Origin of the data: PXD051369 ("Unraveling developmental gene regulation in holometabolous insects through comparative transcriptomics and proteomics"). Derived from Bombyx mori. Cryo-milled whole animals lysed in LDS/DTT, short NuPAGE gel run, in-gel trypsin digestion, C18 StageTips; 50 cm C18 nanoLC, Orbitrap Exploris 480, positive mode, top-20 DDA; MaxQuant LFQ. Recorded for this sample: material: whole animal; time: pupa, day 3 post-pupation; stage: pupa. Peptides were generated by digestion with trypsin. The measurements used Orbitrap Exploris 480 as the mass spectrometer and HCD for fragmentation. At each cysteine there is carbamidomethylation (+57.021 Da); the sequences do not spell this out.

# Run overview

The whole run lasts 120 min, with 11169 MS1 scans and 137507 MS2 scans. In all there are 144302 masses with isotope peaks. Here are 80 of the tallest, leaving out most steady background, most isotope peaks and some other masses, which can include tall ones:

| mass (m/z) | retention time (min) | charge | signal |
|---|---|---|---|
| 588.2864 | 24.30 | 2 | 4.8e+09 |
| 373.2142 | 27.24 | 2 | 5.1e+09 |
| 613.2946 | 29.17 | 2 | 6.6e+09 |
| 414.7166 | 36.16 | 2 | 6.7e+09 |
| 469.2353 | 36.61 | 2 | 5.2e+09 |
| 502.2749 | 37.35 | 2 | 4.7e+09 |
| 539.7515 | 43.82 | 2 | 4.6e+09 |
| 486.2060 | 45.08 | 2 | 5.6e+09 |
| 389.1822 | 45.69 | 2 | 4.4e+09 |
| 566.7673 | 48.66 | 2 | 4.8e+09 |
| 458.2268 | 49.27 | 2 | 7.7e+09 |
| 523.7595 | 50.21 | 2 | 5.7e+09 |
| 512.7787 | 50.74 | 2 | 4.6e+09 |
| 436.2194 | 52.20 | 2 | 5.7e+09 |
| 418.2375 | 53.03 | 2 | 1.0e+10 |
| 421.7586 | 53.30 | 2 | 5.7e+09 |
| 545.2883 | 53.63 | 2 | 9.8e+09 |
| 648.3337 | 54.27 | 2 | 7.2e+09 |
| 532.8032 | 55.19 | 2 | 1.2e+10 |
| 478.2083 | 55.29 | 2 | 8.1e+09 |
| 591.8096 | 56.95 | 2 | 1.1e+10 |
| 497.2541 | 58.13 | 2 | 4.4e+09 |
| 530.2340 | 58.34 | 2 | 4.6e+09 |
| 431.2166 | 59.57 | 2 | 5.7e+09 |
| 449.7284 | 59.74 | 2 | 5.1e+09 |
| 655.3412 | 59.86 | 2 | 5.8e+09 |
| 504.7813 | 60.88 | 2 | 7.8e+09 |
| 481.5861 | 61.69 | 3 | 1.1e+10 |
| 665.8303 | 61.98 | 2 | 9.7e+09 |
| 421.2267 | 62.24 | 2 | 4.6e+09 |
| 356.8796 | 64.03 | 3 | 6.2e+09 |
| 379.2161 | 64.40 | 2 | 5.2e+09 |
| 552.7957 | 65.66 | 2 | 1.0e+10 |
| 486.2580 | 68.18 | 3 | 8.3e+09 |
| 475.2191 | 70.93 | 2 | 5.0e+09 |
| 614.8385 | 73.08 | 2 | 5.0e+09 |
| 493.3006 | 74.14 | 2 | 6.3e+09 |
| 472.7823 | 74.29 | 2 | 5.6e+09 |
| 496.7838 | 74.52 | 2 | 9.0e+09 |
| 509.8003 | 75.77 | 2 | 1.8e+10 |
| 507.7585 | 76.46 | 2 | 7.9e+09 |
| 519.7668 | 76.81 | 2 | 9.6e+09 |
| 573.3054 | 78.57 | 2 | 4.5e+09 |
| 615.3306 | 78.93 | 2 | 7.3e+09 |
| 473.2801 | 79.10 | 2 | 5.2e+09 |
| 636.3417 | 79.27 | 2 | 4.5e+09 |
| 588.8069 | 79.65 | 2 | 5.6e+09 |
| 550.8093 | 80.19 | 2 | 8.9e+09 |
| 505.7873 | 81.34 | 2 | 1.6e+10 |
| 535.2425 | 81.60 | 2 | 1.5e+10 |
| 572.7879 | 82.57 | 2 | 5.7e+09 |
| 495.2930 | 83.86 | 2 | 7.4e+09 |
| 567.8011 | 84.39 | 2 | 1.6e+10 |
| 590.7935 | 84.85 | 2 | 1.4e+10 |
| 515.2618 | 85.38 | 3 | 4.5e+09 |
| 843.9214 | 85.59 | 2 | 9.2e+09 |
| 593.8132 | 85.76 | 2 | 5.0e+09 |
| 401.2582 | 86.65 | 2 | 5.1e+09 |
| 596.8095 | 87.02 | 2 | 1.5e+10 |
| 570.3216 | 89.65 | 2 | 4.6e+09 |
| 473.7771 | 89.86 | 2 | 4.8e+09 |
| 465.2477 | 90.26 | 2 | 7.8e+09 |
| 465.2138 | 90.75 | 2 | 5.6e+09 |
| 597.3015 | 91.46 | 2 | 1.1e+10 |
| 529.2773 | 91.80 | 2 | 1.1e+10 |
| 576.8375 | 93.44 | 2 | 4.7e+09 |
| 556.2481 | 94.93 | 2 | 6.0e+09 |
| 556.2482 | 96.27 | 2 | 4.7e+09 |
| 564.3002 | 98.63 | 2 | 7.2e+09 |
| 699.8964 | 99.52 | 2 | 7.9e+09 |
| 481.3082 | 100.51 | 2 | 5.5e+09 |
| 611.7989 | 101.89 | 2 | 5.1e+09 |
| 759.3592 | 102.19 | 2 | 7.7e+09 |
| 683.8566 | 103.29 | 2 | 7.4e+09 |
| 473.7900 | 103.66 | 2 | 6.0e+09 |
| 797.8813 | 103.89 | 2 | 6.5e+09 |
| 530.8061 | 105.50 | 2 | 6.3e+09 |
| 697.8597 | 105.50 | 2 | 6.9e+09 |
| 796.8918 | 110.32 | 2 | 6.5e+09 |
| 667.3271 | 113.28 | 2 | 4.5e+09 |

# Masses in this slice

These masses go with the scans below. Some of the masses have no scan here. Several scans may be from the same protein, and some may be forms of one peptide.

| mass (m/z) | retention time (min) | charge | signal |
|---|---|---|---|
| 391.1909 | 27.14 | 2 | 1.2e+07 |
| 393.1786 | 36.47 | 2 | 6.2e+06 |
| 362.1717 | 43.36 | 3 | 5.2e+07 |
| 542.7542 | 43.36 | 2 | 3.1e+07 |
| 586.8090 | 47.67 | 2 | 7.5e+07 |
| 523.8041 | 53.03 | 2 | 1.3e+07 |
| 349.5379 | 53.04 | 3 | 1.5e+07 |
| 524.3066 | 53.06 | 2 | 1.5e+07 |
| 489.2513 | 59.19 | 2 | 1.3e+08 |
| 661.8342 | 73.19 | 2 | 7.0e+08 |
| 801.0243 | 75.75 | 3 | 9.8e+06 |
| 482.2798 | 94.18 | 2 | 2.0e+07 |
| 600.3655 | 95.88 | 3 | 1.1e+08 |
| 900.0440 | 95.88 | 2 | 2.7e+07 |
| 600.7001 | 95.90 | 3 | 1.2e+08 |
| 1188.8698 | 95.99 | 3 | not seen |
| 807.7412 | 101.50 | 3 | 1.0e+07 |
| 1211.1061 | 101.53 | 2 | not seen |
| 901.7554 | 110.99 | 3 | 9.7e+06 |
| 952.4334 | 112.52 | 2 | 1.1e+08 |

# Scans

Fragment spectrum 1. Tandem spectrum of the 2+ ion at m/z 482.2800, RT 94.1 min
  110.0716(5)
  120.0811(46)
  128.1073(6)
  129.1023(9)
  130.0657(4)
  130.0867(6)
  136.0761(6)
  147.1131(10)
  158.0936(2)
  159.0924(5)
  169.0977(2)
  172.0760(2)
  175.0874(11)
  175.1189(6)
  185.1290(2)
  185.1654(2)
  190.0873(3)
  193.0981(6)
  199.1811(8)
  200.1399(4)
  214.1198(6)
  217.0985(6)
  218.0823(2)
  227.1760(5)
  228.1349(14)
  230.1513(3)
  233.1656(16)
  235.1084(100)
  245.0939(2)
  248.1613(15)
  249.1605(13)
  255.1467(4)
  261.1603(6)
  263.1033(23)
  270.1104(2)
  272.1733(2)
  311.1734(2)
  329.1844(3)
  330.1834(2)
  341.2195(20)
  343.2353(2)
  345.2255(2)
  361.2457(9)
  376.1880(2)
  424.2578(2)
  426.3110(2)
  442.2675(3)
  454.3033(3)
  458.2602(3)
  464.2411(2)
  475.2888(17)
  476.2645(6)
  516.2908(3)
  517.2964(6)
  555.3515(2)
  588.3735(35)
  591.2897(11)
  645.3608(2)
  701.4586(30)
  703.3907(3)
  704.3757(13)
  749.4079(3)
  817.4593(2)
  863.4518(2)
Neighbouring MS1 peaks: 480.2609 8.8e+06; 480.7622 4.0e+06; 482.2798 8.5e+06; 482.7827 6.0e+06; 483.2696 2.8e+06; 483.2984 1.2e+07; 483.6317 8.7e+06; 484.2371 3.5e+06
Fragment matches: {"147.1131": "y1", "248.1613": "y2", "361.2457": "y3", "475.2888": "y4", "588.3735": "y5", "701.4586": "y6", "263.1033": "b2", "376.1880": "b3", "129.1023": "y1-H2O", "130.0867": "y1-NH3", "230.1513": "y2-H2O", "343.2353": "y3-H2O", "458.2602": "y4-NH3", "245.0939": "b2-H2O", "235.1084": "a2", "199.1811": "int(II-CO)", "200.1399": "int(IN-CO)", "227.1760": "int(II)", "228.1349": "int(IN)", "233.1656": "int(FI-CO)", "261.1603": "int(FI)", "311.1734": "int(NLT-H2O)", "329.1844": "int(NLT)", "341.2195": "int(IIN)", "442.2675": "int(INLT)", "454.3033": "int(IINL)", "120.0811": "imm F"}
Ranked matches:
#1 DFIINLTK [0.95]
Protein: non-specific serine/threonine protein kinase (101746343, A0A8R2M3Q8)

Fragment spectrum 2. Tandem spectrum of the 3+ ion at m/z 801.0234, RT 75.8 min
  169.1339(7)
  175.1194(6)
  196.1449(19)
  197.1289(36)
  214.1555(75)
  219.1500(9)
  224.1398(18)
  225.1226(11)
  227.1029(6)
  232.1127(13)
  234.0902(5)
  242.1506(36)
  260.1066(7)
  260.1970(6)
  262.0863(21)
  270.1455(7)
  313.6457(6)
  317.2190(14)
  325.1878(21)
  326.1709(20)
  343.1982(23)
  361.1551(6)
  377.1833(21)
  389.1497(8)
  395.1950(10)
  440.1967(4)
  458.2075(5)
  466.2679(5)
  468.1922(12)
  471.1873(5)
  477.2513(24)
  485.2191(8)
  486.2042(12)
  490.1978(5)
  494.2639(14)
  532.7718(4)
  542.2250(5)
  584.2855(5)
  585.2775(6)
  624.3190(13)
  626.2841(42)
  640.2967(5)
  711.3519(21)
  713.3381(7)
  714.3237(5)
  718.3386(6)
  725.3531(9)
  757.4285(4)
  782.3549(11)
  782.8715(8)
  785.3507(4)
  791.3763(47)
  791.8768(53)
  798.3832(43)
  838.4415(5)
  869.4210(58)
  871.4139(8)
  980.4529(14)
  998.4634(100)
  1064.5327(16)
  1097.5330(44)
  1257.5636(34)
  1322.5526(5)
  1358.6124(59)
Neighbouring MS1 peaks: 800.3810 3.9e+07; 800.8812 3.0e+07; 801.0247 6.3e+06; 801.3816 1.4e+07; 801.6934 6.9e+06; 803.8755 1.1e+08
Fragment matches: {"175.1194": "y1", "626.2841": "y5", "313.6457": "y5^2", "725.3531": "y6", "838.4415": "y7", "1064.5327": "y9", "532.7718": "y9^2", "785.3507": "y13^2", "219.1500": "a2"}
Ranked matches:
#1 VFDDQNLTCEDPEIVPHCGR [0.90]
Protein: Chitin-binding type-2 domain-containing protein (A0A8R2APF1)
Likely co-fragmented peptide: QLTCVEASSFCGLK (2+, m/z 800.38): b2 242.1506, y2 260.1970, y3 317.2190, b3 343.1982, y4 477.2513, y5 624.3190, y6 711.3519, y7 798.3832, y8 869.4210, y9 998.4634, y10 1097.5330, y11 1257.5636, y12 1358.6124

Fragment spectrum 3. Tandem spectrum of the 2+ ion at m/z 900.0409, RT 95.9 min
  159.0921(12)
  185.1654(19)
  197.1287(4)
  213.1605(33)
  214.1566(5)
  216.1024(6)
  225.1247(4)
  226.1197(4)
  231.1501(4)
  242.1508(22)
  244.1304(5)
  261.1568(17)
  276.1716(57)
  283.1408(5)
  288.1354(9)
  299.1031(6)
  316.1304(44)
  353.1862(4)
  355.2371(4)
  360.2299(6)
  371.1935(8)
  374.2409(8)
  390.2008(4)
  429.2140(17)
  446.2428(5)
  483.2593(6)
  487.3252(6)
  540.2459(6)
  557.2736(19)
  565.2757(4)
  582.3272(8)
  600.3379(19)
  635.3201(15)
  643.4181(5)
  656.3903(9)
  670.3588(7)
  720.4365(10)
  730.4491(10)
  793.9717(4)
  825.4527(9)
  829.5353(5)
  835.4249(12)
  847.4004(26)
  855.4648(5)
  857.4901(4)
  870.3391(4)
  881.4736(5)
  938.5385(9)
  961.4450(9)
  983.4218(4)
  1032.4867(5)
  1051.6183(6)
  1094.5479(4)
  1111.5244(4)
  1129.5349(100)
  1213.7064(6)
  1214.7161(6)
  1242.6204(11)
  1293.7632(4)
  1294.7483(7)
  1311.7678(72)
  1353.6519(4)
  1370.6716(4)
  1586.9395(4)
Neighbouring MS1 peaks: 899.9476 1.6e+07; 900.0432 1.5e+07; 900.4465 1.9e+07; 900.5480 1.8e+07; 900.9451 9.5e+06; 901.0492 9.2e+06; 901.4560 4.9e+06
Fragment matches: {"261.1568": "y2", "374.2409": "y3", "487.3252": "y4", "643.4181": "y6", "730.4491": "y7", "1214.7161": "y12", "1311.7678": "y13", "656.3903": "y13^2", "720.4365": "y14^2", "1586.9395": "y15", "793.9717": "y15^2", "213.1605": "b2", "360.2299": "b3", "857.4901": "b8", "1213.7064": "b12", "244.1304": "y2-NH3", "1293.7632": "y13-H2O", "1294.7483": "b13-H2O", "185.1654": "a2", "483.2593": "int(PGTNI)", "582.3272": "int(PGTNIV)"}
Ranked matches:
#1 IVFKPGTNIVSGVLLNK [0.99]
Protein: Glucose-methanol-choline oxidoreductase N-terminal domain-containing protein (101741674, A0A8R2R0S0)
Likely co-fragmented peptide: WEIQIPANPDGSCALK (2+, m/z 899.94): b2 316.1304, b3 429.2140, b4 557.2736, y6 635.3201, b5 670.3588, y8 847.4004, y9 961.4450, y10 1032.4867, y11 1129.5349, y12 1242.6204, y13 1370.6716

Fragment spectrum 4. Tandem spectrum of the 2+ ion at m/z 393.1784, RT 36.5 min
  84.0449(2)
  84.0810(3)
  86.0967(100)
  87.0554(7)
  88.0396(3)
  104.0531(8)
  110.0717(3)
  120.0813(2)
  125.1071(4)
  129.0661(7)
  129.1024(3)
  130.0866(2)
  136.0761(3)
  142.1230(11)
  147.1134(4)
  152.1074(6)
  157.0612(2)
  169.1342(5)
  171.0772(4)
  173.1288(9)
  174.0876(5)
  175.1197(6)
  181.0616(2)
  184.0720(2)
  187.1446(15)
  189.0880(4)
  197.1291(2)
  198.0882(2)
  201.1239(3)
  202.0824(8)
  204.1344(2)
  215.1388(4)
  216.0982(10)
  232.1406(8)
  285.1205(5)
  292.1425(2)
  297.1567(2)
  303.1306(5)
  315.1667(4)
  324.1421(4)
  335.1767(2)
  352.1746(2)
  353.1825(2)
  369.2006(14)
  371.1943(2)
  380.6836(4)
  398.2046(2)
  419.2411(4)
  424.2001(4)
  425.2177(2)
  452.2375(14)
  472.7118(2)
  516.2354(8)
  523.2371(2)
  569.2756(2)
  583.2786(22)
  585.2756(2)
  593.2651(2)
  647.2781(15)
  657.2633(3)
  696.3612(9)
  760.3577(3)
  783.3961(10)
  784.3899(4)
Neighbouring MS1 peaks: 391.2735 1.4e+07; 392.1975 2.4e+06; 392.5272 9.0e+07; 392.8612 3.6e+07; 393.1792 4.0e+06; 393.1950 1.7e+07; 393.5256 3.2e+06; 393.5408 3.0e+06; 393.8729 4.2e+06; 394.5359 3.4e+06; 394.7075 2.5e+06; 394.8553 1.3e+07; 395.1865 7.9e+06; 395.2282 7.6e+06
Fragment matches: {"147.1134": "y1", "204.1344": "y2", "335.1767": "y3", "569.2756": "y5", "129.1024": "y1-H2O", "130.0866": "y1-NH3", "189.0880": "a2", "84.0449": "imm E-H2O", "84.0810": "imm K-NH3", "104.0531": "imm M", "120.0813": "imm F"}
Ranked matches:
#1 SESFMGK [0.90]
Protein: Glucose-methanol-choline oxidoreductase N-terminal domain-containing protein (101741674, A0A8R2R0S0)
Likely co-fragmented peptide: LTNSLMM[Oxidation]HGR (3+, m/z 392.53): y1 175.1197, b2 215.1388, y2 232.1406, y3 369.2006, y4 516.2354, y5 647.2781, y6 760.3577

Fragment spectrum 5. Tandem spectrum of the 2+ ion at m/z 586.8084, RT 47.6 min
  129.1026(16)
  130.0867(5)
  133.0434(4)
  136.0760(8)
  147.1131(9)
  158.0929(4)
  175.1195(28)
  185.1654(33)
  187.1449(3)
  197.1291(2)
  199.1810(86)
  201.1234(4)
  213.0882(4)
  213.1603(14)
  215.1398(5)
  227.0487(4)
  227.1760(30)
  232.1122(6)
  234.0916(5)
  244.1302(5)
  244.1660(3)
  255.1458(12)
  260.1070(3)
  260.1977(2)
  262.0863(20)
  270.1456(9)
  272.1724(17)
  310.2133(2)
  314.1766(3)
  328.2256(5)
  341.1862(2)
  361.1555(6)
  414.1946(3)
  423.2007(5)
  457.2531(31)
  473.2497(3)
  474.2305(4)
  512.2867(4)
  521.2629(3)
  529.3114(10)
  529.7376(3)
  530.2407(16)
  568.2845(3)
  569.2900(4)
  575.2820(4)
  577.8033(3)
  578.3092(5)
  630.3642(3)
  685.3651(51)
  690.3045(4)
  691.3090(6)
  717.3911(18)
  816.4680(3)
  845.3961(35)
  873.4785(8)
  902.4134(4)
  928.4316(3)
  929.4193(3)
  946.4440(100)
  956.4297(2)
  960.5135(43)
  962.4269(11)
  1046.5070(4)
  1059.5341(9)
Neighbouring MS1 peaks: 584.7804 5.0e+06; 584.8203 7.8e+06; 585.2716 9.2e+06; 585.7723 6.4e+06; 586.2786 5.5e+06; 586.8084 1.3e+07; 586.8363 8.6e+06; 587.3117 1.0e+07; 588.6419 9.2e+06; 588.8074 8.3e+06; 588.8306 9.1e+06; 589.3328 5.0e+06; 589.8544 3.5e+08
Fragment matches: {"175.1195": "y1", "272.1724": "y2", "457.2531": "y4", "685.3651": "y6", "845.3961": "y7", "423.2007": "y7^2", "946.4440": "y8", "1059.5341": "y9", "227.1760": "b2", "328.2256": "b3", "158.0929": "y1-NH3", "255.1458": "y2-NH3", "568.2845": "y5-H2O", "414.1946": "y7-H2O^2", "928.4316": "y8-H2O", "929.4193": "y8-NH3", "521.2629": "y9-H2O^2", "310.2133": "b3-H2O", "199.1810": "a2", "577.8033": "prec-H2O^2", "187.1449": "int(IT-CO)", "197.1291": "int(IT-H2O)", "215.1398": "int(IT)", "232.1122": "int(CV-CO)", "234.0916": "int(TC-CO)", "260.1070": "int(CV)", "262.0863": "int(TC)", "361.1555": "int(TCV)", "133.0434": "imm C(cam)"}
Ranked matches:
#1 LITCVEGQPR [0.99]
Protein: Chitin-binding type-2 domain-containing protein (A0A8R2APF1)
Likely co-fragmented peptide: IVSGVSTPGTVR (2+, m/z 586.84): b2 213.1603, y5 529.3114, y7 717.3911, y9 873.4785, y10 960.5135

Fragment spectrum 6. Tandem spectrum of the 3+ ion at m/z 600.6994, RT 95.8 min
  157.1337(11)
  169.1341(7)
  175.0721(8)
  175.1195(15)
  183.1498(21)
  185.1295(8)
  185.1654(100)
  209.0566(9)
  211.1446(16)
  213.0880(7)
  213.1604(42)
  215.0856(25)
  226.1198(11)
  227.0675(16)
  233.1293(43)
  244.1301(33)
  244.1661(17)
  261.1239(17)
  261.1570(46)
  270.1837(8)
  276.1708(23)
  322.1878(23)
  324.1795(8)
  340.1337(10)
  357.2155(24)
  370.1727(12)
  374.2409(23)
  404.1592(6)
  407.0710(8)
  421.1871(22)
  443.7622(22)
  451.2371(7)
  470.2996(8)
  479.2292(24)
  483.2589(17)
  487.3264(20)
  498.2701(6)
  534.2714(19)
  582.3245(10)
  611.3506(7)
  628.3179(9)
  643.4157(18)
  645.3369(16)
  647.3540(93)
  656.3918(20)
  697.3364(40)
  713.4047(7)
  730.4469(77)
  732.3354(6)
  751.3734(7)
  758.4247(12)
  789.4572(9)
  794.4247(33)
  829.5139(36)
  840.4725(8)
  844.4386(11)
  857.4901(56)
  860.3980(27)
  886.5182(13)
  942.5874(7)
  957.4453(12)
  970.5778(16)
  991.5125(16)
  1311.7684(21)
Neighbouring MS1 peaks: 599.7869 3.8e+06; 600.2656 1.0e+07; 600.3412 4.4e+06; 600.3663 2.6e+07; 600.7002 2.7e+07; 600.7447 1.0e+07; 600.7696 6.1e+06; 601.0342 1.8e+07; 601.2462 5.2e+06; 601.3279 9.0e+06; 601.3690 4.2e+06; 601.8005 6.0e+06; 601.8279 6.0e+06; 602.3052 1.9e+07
Fragment matches: {"261.1570": "y2", "374.2409": "y3", "487.3264": "y4", "244.1661": "y4^2", "643.4157": "y6", "730.4469": "y7", "829.5139": "y8", "1311.7684": "y13", "656.3918": "y13^2", "213.1604": "b2", "857.4901": "b8", "970.5778": "b9", "244.1301": "y2-NH3", "357.2155": "y3-NH3", "470.2996": "y4-NH3", "840.4725": "b8-NH3", "185.1654": "a2", "270.1837": "int(GVL)", "276.1708": "int(FK)", "370.1727": "int(PGTN)", "483.2589": "int(PGTNI)", "582.3245": "int(PGTNIV)"}
Ranked matches:
#1 IVFKPGTNIVSGVLLNK with an M+1 precursor [0.99]
Protein: Glucose-methanol-choline oxidoreductase N-terminal domain-containing protein (101741674, A0A8R2R0S0)

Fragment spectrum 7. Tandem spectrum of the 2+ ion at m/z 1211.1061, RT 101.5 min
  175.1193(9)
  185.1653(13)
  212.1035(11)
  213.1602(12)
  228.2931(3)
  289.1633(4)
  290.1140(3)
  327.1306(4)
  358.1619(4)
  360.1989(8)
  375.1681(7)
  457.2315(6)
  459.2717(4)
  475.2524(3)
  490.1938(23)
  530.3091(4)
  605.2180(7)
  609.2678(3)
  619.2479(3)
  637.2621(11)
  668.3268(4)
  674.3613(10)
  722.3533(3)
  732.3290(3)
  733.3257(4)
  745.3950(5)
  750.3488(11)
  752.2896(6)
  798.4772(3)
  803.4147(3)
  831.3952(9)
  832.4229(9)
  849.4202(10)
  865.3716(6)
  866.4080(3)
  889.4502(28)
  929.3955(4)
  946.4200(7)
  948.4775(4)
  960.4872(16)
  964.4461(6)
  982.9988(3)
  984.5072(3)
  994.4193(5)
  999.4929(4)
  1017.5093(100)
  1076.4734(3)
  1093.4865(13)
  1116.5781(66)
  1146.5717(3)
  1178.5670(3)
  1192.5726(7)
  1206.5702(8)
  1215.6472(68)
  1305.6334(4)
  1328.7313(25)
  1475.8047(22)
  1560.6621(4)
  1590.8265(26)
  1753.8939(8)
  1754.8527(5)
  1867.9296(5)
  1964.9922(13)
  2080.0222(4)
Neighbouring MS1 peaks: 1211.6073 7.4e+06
Fragment matches: {"175.1193": "y1", "289.1633": "y2", "360.1989": "y3", "459.2717": "y4", "530.3091": "y5", "674.3613": "y7", "745.3950": "y8", "832.4229": "y9", "889.4502": "y10", "960.4872": "y11", "1017.5093": "y12", "1116.5781": "y13", "1215.6472": "y14", "1328.7313": "y15", "1475.8047": "y16", "1590.8265": "y17", "1753.8939": "y18", "1867.9296": "y19", "1964.9922": "y20", "982.9988": "y20^2", "2080.0222": "y21", "213.1602": "b2", "457.2315": "b4", "668.3268": "b6", "831.3952": "b7", "946.4200": "b8", "1093.4865": "b9", "1206.5702": "b10", "1305.6334": "b11", "999.4929": "y12-H2O", "929.3955": "b8-NH3", "1076.4734": "b9-NH3", "185.1653": "a2", "212.1035": "int(PN)", "327.1306": "int(DPN)", "358.1619": "int(LED)", "375.1681": "int(PNY)", "490.1938": "int(DPNY)", "637.2621": "int(PNYDF)", "750.3488": "int(PNYDFI)"}
Ranked matches:
#1 VLEDPNYDFIVVGAGSAGSAVANR [0.99]
Protein: Glucose-methanol-choline oxidoreductase N-terminal domain-containing protein (101741674, A0A8R2R0S0)

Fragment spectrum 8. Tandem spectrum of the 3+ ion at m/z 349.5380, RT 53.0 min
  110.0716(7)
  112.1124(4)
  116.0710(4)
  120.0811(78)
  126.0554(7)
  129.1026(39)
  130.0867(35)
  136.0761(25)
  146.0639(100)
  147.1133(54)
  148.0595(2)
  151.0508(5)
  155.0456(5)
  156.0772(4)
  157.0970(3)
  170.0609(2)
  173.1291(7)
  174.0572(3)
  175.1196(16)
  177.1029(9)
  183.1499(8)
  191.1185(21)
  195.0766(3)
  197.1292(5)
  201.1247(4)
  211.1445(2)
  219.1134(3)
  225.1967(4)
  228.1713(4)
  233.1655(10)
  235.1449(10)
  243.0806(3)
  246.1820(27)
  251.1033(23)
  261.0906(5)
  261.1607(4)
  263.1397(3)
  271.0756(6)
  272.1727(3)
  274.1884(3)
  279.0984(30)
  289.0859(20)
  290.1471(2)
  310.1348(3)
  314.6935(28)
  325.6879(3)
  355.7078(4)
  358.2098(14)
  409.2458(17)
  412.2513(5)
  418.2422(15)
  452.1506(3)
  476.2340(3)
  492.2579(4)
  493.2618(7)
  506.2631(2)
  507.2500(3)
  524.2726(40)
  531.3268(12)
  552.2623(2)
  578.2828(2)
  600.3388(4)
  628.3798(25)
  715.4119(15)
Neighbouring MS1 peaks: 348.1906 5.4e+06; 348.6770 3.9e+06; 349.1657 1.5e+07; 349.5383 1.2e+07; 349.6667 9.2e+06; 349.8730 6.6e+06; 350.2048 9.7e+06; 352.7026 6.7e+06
Fragment matches: {"175.1196": "y1", "290.1471": "y2", "418.2422": "y3", "531.3268": "y4", "628.3798": "y5", "314.6935": "y5^2", "715.4119": "y6", "358.2098": "y6^2", "219.1134": "b2", "191.1185": "a2", "120.0811": "imm F"}
Ranked matches:
#1 AFLSPIKDR [0.99]
Protein: Glucose-methanol-choline oxidoreductase N-terminal domain-containing protein (101741674, A0A8R2R0S0)

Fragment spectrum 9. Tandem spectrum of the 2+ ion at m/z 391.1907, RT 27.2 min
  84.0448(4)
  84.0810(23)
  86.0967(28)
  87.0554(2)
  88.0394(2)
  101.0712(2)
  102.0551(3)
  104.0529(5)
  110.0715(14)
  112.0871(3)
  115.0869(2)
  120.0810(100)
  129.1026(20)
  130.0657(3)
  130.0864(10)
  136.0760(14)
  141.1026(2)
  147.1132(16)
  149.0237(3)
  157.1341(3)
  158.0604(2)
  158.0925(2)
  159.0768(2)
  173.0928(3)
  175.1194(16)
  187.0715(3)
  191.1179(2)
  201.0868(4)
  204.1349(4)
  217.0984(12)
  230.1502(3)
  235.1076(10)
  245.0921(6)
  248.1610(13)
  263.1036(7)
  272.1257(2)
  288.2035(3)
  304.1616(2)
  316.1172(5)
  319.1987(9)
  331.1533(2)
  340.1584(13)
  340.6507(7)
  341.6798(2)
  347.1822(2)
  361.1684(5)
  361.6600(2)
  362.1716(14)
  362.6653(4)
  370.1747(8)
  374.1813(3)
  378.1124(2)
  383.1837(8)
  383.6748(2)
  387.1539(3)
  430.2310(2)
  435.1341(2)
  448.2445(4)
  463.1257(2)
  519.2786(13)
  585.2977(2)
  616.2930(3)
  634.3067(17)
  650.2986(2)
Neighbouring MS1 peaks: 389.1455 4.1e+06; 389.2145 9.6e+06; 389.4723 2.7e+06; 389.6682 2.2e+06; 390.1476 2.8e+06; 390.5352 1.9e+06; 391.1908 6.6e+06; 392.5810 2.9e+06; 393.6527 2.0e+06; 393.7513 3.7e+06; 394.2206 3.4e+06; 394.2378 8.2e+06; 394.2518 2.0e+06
Fragment matches: {"147.1132": "y1", "248.1610": "y2", "319.1987": "y3", "448.2445": "y4", "519.2786": "y5", "634.3067": "y6", "263.1036": "b2", "129.1026": "y1-H2O", "130.0864": "y1-NH3", "230.1502": "y2-H2O", "430.2310": "y4-H2O", "616.2930": "y6-H2O", "245.0921": "b2-H2O", "235.1076": "a2", "159.0768": "int(DA-CO)", "173.0928": "int(AT)", "187.0715": "int(DA)", "201.0868": "int(AE)", "272.1257": "int(AEA)", "316.1172": "int(DAE)", "387.1539": "int(DAEA)", "84.0448": "imm E-H2O", "84.0810": "imm K-NH3", "88.0394": "imm D", "102.0551": "imm E", "120.0810": "imm F"}
Ranked matches:
#1 FDAEATK [0.95]
Protein: Glucose-methanol-choline oxidoreductase N-terminal domain-containing protein (101741674, A0A8R2R0S0)

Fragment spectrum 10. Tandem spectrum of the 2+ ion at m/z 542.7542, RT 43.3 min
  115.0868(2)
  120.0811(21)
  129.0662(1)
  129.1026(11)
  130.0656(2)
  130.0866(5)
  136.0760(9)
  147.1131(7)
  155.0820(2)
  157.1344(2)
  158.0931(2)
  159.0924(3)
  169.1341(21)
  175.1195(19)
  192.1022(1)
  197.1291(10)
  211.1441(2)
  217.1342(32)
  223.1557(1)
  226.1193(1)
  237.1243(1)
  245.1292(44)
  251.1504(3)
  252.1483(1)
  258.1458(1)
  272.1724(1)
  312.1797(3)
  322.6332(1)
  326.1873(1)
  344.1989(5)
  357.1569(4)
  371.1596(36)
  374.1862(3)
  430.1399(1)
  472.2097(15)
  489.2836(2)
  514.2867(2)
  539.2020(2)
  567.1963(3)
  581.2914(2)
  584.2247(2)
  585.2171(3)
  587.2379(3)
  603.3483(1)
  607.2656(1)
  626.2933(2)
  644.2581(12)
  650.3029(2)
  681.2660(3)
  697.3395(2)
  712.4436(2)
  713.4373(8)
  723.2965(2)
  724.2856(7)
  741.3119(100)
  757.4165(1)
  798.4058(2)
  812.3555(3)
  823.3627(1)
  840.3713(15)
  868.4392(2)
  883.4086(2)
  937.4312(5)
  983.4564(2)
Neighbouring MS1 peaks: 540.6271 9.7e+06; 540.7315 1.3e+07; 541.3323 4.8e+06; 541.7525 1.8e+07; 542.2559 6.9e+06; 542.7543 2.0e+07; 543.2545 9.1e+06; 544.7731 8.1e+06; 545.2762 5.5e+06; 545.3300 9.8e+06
Fragment matches: {"175.1195": "y1", "312.1797": "y2", "472.2097": "y3", "587.2379": "y4", "644.2581": "y5", "322.6332": "y5^2", "741.3119": "y6", "371.1596": "y6^2", "937.4312": "y8", "245.1292": "b2", "344.1989": "b3", "158.0931": "y1-NH3", "723.2965": "y6-H2O", "724.2856": "y6-NH3", "326.1873": "b3-H2O", "217.1342": "a2", "155.0820": "int(PG)", "169.1341": "int(PV-CO)", "197.1291": "int(PV)", "430.1399": "int(PGDC)", "567.1963": "int(PGDCH)", "120.0811": "imm F"}
Ranked matches:
#1 FPVPGDCHR [0.99]
Protein: Chitin-binding type-2 domain-containing protein (A0A8R2APF1)

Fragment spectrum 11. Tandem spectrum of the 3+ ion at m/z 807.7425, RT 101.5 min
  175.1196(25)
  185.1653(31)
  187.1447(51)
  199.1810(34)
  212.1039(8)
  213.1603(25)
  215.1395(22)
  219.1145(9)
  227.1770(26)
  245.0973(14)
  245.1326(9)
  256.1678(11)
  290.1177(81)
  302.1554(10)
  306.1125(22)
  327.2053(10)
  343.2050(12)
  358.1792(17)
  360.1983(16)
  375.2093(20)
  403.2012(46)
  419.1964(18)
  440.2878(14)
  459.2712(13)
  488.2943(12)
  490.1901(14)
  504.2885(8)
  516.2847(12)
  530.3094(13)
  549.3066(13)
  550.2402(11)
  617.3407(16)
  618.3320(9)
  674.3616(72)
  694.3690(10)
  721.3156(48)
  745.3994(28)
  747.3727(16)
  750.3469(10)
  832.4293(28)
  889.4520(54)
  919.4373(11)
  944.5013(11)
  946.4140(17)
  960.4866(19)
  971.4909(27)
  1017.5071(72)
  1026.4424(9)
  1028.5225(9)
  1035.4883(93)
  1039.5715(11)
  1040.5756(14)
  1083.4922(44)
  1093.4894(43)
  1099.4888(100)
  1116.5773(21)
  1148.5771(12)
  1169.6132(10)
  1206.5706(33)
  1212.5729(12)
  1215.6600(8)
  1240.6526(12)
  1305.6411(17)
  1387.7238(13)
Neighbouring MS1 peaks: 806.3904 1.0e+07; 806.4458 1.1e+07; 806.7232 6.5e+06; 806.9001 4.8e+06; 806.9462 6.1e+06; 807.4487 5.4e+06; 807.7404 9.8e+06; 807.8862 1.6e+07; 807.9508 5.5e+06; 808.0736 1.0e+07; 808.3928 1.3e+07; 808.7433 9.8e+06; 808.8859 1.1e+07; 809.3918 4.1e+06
Same neutral mass as scan 7, at another charge and at about the same time. Recurring here: scan 7's y7, y8, y9, y10, y11, y12, y13 and y14.
Fragment matches: {"175.1196": "y1", "360.1983": "y3", "459.2712": "y4", "530.3094": "y5", "617.3407": "y6", "674.3616": "y7", "745.3994": "y8", "832.4293": "y9", "889.4520": "y10", "960.4866": "y11", "1017.5071": "y12", "1116.5773": "y13", "1215.6600": "y14", "213.1603": "b2", "946.4140": "b8", "1093.4894": "b9", "1206.5706": "b10", "1305.6411": "b11", "185.1653": "a2", "256.1678": "int(VVG)", "327.2053": "int(VVGA)", "750.3469": "int(PNYDFI)"}
Ranked matches:
#1 VLEDPNYDFIVVGAGSAGSAVANR [0.99]
Protein: Glucose-methanol-choline oxidoreductase N-terminal domain-containing protein (101741674, A0A8R2R0S0)

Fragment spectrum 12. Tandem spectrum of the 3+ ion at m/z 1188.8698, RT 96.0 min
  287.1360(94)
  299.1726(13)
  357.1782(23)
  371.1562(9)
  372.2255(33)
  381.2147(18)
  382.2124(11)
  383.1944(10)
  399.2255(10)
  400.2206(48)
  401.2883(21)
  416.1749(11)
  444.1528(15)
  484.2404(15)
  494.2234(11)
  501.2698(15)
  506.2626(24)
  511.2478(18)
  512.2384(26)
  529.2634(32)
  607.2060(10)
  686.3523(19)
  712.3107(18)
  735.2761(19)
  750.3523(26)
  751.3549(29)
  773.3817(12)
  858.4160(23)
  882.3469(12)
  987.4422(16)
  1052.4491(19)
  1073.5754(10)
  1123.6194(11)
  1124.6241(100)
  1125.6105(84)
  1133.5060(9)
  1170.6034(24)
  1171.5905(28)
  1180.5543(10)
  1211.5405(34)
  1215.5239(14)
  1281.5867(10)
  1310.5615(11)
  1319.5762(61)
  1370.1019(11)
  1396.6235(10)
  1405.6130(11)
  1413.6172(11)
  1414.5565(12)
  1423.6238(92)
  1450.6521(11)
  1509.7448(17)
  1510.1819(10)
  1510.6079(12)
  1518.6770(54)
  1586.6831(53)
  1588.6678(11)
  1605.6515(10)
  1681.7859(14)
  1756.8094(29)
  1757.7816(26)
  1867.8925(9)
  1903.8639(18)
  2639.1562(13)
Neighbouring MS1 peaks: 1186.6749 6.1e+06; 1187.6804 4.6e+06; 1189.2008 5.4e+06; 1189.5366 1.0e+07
Fragment matches: {"858.4160": "y7", "987.4422": "y8", "494.2234": "y8^2", "1211.5405": "y10", "1423.6238": "y12", "712.3107": "y12^2", "1586.6831": "y13", "1756.8094": "y15", "1903.8639": "y16", "1319.5762": "y22^2", "1370.1019": "y23^2", "1413.6172": "y24^2", "1518.6770": "y26^2", "287.1360": "b3", "400.2206": "b4", "529.2634": "b5", "1405.6130": "y12-H2O", "1681.7859": "y14-H2O", "1310.5615": "y22-H2O^2", "1510.1819": "y26-NH3^2", "382.2124": "b4-H2O", "383.1944": "b4-NH3", "511.2478": "b5-H2O", "512.2384": "b5-NH3", "372.2255": "a4", "501.2698": "a5", "299.1726": "int(ANL)", "357.1782": "int(NLE)", "399.2255": "int(PLST)", "444.1528": "int(PGCE)", "735.2761": "int(PGCEYQ)"}
Ranked matches:
#1 TANLEPLSTPGCEYQFGIYPDSHECSTSYIK [0.90]
Protein: Chitin-binding type-2 domain-containing protein (A0A8R2APF1)

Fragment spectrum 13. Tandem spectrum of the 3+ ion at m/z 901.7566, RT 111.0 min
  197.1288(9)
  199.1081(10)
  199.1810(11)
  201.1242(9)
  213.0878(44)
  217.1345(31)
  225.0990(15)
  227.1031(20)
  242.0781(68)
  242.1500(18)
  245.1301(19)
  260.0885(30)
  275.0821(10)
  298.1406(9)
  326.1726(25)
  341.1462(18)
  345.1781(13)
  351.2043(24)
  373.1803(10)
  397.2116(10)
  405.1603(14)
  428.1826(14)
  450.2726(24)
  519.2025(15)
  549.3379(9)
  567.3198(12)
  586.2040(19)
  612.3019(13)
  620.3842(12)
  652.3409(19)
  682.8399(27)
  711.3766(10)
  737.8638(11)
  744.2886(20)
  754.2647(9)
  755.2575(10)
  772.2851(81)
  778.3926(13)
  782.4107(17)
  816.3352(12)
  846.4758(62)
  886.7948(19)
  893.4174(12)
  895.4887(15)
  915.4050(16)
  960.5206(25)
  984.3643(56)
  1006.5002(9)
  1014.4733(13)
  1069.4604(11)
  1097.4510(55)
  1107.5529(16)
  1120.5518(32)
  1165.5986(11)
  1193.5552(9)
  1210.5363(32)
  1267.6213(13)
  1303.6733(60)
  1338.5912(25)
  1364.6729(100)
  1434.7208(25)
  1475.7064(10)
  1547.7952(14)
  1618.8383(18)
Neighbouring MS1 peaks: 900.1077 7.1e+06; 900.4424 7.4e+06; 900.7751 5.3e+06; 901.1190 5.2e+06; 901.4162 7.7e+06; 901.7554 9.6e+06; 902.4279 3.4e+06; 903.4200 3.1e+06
Fragment matches: {"351.2043": "y3", "450.2726": "y4", "549.3379": "y5", "620.3842": "y6", "846.4758": "y8", "960.5206": "y9", "1120.5518": "y10", "1267.6213": "y11", "1364.6729": "y12", "682.8399": "y12^2", "225.0990": "b2", "586.2040": "b5", "772.2851": "b6", "984.3643": "b8", "1097.4510": "b9", "1210.5363": "b10", "1338.5912": "b11", "1475.7064": "y13-NH3", "737.8638": "y13-H2O^2", "1107.5529": "y19-NH3^2", "755.2575": "b6-NH3", "744.2886": "a6", "1069.4604": "a9", "199.1081": "int(PE-CO)", "213.0878": "int(PD)", "217.1345": "int(PF-CO)", "227.1031": "int(PE)", "242.1500": "int(LQ)", "245.1301": "int(PF)", "275.0821": "int(CN)", "298.1406": "int(PEA)", "326.1726": "int(PDL)", "341.1462": "int(NPE)", "397.2116": "int(PEAV)", "405.1603": "int(PFC)", "519.2025": "int(PFCN)", "567.3198": "int(PDLLQ)"}
Ranked matches:
#1 SHSCNWPDLLQPFCNPEAVVGFK with an M+1 precursor [0.99]
Protein: Chitin-binding type-2 domain-containing protein (A0A8R2APF1)

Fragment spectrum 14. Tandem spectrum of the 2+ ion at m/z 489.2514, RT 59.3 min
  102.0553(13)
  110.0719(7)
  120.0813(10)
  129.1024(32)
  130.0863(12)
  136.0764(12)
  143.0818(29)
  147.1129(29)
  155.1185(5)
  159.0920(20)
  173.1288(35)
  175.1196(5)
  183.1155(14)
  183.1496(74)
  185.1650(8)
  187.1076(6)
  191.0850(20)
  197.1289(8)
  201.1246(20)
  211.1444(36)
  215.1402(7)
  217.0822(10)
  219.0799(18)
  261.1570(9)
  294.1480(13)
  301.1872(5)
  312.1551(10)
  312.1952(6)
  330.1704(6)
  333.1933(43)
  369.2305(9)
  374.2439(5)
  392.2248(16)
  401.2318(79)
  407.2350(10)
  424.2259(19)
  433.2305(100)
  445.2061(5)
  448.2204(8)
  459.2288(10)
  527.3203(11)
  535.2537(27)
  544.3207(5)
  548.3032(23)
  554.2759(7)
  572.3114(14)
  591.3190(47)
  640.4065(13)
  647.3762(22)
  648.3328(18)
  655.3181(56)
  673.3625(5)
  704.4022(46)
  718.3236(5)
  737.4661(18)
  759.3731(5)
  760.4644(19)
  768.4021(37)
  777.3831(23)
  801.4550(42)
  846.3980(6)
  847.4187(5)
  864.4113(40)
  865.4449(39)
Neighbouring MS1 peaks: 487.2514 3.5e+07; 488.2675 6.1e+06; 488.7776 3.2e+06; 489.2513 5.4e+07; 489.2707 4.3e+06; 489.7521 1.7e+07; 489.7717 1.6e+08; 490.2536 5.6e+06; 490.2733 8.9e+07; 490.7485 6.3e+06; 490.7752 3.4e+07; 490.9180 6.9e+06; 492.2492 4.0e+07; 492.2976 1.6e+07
Fragment matches: {"147.1129": "y1", "333.1933": "y2", "448.2204": "y3", "535.2537": "y4", "648.3328": "y5", "777.3831": "y6", "864.4113": "y7", "201.1246": "b2", "330.1704": "b3", "129.1024": "y1-H2O", "130.0863": "y1-NH3", "759.3731": "y6-H2O", "846.3980": "y7-H2O", "183.1155": "b2-H2O", "312.1551": "b3-H2O", "173.1288": "a2", "102.0553": "imm E", "159.0920": "imm W"}
Ranked matches:
#1 LSEISDWK [0.99]
Protein: Glucose-methanol-choline oxidoreductase N-terminal domain-containing protein (101741674, A0A8R2R0S0)
Likely co-fragmented peptide: IPLTM[Oxidation]LM[Oxidation]K (2+, m/z 489.77): b2 211.1444, y2 294.1480, y3 407.2350, b5 572.3114, y5 655.3181, y6 768.4021

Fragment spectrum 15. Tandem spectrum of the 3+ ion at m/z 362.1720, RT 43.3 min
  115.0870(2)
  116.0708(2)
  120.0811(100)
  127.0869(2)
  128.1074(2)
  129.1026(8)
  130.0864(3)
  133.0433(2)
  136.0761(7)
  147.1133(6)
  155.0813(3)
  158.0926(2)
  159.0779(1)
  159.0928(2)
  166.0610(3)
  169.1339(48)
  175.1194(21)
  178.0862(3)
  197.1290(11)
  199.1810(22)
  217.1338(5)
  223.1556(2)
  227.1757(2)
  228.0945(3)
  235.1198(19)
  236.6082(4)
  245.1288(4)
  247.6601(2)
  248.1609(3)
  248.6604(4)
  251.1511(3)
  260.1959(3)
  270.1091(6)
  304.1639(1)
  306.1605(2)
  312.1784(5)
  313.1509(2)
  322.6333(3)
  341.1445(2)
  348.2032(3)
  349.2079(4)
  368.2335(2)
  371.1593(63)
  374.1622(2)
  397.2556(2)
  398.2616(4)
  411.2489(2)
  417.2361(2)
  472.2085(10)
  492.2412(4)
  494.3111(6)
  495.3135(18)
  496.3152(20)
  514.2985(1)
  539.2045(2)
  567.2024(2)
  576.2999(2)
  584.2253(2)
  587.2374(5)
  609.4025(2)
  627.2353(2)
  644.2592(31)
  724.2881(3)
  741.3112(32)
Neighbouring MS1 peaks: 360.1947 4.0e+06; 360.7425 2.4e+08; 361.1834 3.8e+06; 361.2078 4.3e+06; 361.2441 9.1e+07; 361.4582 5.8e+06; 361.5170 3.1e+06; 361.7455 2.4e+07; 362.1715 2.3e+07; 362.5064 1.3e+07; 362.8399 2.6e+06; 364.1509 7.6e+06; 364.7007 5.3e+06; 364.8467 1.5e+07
Same neutral mass as scan 10, at another charge and at about the same time. Shared peaks include that scan's y1, y2, y3, y4, y5, y5^2, y6 and y6^2.
Fragment matches: {"175.1194": "y1", "312.1784": "y2", "472.2085": "y3", "236.6082": "y3^2", "587.2374": "y4", "644.2592": "y5", "322.6333": "y5^2", "741.3112": "y6", "371.1593": "y6^2", "313.1509": "y8^3", "245.1288": "b2", "158.0926": "y1-NH3", "228.0945": "y3-NH3^2", "627.2353": "y5-NH3", "724.2881": "y6-NH3", "217.1338": "a2", "127.0869": "int(PG-CO)", "155.0813": "int(PG)", "169.1339": "int(PV-CO)", "197.1290": "int(PV)", "270.1091": "int(PGD)", "567.2024": "int(PGDCH)", "120.0811": "imm F", "133.0433": "imm C(cam)"}
Ranked matches:
#1 FPVPGDCHR [0.99]
Protein: Chitin-binding type-2 domain-containing protein (A0A8R2APF1)

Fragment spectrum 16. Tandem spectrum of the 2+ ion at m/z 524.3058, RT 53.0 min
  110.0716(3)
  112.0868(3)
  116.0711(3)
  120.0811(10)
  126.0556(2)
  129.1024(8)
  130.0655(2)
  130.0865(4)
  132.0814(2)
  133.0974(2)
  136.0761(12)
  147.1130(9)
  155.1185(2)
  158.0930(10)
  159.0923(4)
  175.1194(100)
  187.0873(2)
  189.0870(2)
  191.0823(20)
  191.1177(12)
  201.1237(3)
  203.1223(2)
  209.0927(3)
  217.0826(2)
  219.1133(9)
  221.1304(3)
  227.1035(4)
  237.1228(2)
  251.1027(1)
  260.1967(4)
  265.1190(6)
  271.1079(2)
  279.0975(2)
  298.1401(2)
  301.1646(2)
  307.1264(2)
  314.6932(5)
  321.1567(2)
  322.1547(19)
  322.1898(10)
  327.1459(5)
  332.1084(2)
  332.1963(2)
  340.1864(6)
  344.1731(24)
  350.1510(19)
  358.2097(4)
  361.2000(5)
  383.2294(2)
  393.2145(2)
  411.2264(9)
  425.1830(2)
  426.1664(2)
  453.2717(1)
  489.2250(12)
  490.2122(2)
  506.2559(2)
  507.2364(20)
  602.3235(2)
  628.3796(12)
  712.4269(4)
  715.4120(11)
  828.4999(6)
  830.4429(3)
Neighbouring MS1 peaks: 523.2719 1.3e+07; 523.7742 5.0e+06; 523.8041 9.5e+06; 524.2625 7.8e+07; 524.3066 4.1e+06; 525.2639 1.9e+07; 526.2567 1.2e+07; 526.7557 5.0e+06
Fragment matches: {"175.1194": "y1", "628.3796": "y5", "314.6932": "y5^2", "715.4120": "y6", "358.2097": "y6^2", "828.4999": "y7", "219.1133": "b2", "332.1963": "b3", "158.0930": "y1-NH3", "191.1177": "a2", "201.1237": "int(LS)", "112.0868": "imm R-NH3", "120.0811": "imm F"}
Ranked matches:
#1 AFLSPIKDR with an M+1 precursor [0.90]
Protein: Glucose-methanol-choline oxidoreductase N-terminal domain-containing protein (101741674, A0A8R2R0S0)

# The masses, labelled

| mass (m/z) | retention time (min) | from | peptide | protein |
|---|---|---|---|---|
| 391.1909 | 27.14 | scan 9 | FDAEATK | Glucose-methanol-choline oxidoreductase N-terminal domain-containing protein (A0A8R2R0S0) |
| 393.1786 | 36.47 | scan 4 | SESFMGK | Glucose-methanol-choline oxidoreductase N-terminal domain-containing protein (A0A8R2R0S0) |
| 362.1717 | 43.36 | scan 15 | FPVPGDCHR | Chitin-binding type-2 domain-containing protein (A0A8R2APF1) |
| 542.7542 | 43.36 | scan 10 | FPVPGDCHR | Chitin-binding type-2 domain-containing protein (A0A8R2APF1) |
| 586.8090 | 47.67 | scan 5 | LITCVEGQPR | Chitin-binding type-2 domain-containing protein (A0A8R2APF1) |
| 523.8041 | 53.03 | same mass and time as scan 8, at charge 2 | AFLSPIKDR | Glucose-methanol-choline oxidoreductase N-terminal domain-containing protein (A0A8R2R0S0) |
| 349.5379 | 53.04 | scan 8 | AFLSPIKDR | Glucose-methanol-choline oxidoreductase N-terminal domain-containing protein (A0A8R2R0S0) |
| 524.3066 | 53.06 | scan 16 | AFLSPIKDR with an M+1 precursor | Glucose-methanol-choline oxidoreductase N-terminal domain-containing protein (A0A8R2R0S0) |
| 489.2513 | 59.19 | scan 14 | LSEISDWK | Glucose-methanol-choline oxidoreductase N-terminal domain-containing protein (A0A8R2R0S0) |
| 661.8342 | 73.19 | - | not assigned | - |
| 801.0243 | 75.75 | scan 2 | VFDDQNLTCEDPEIVPHCGR | Chitin-binding type-2 domain-containing protein (A0A8R2APF1) |
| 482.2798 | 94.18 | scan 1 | DFIINLTK | non-specific serine/threonine protein kinase (A0A8R2M3Q8) |
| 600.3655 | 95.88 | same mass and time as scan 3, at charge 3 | IVFKPGTNIVSGVLLNK | Glucose-methanol-choline oxidoreductase N-terminal domain-containing protein (A0A8R2R0S0) |
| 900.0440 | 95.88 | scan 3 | IVFKPGTNIVSGVLLNK | Glucose-methanol-choline oxidoreductase N-terminal domain-containing protein (A0A8R2R0S0) |
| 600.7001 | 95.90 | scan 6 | IVFKPGTNIVSGVLLNK with an M+1 precursor | Glucose-methanol-choline oxidoreductase N-terminal domain-containing protein (A0A8R2R0S0) |
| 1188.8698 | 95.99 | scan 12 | TANLEPLSTPGCEYQFGIYPDSHECSTSYIK | Chitin-binding type-2 domain-containing protein (A0A8R2APF1) |
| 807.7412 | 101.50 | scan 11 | VLEDPNYDFIVVGAGSAGSAVANR | Glucose-methanol-choline oxidoreductase N-terminal domain-containing protein (A0A8R2R0S0) |
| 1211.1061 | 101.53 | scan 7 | VLEDPNYDFIVVGAGSAGSAVANR | Glucose-methanol-choline oxidoreductase N-terminal domain-containing protein (A0A8R2R0S0) |
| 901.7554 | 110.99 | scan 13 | SHSCNWPDLLQPFCNPEAVVGFK with an M+1 precursor | Chitin-binding type-2 domain-containing protein (A0A8R2APF1) |
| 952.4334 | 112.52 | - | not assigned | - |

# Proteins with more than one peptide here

- Scans 2, 5, 10, 12, 13 and 15: 5 peptides of Chitin-binding type-2 domain-containing protein (A0A8R2APF1). These scans cover residues 86-116, 137-159, 179-197 and 206-225 of its 226 residues.
- Scans 3, 4, 6, 7, 8, 9, 11, 14 and 16: 6 peptides of Glucose-methanol-choline oxidoreductase N-terminal domain-containing protein (101741674, A0A8R2R0S0). These scans cover residues 52-83, 182-195, 259-267 and 281-297 of its 624 residues.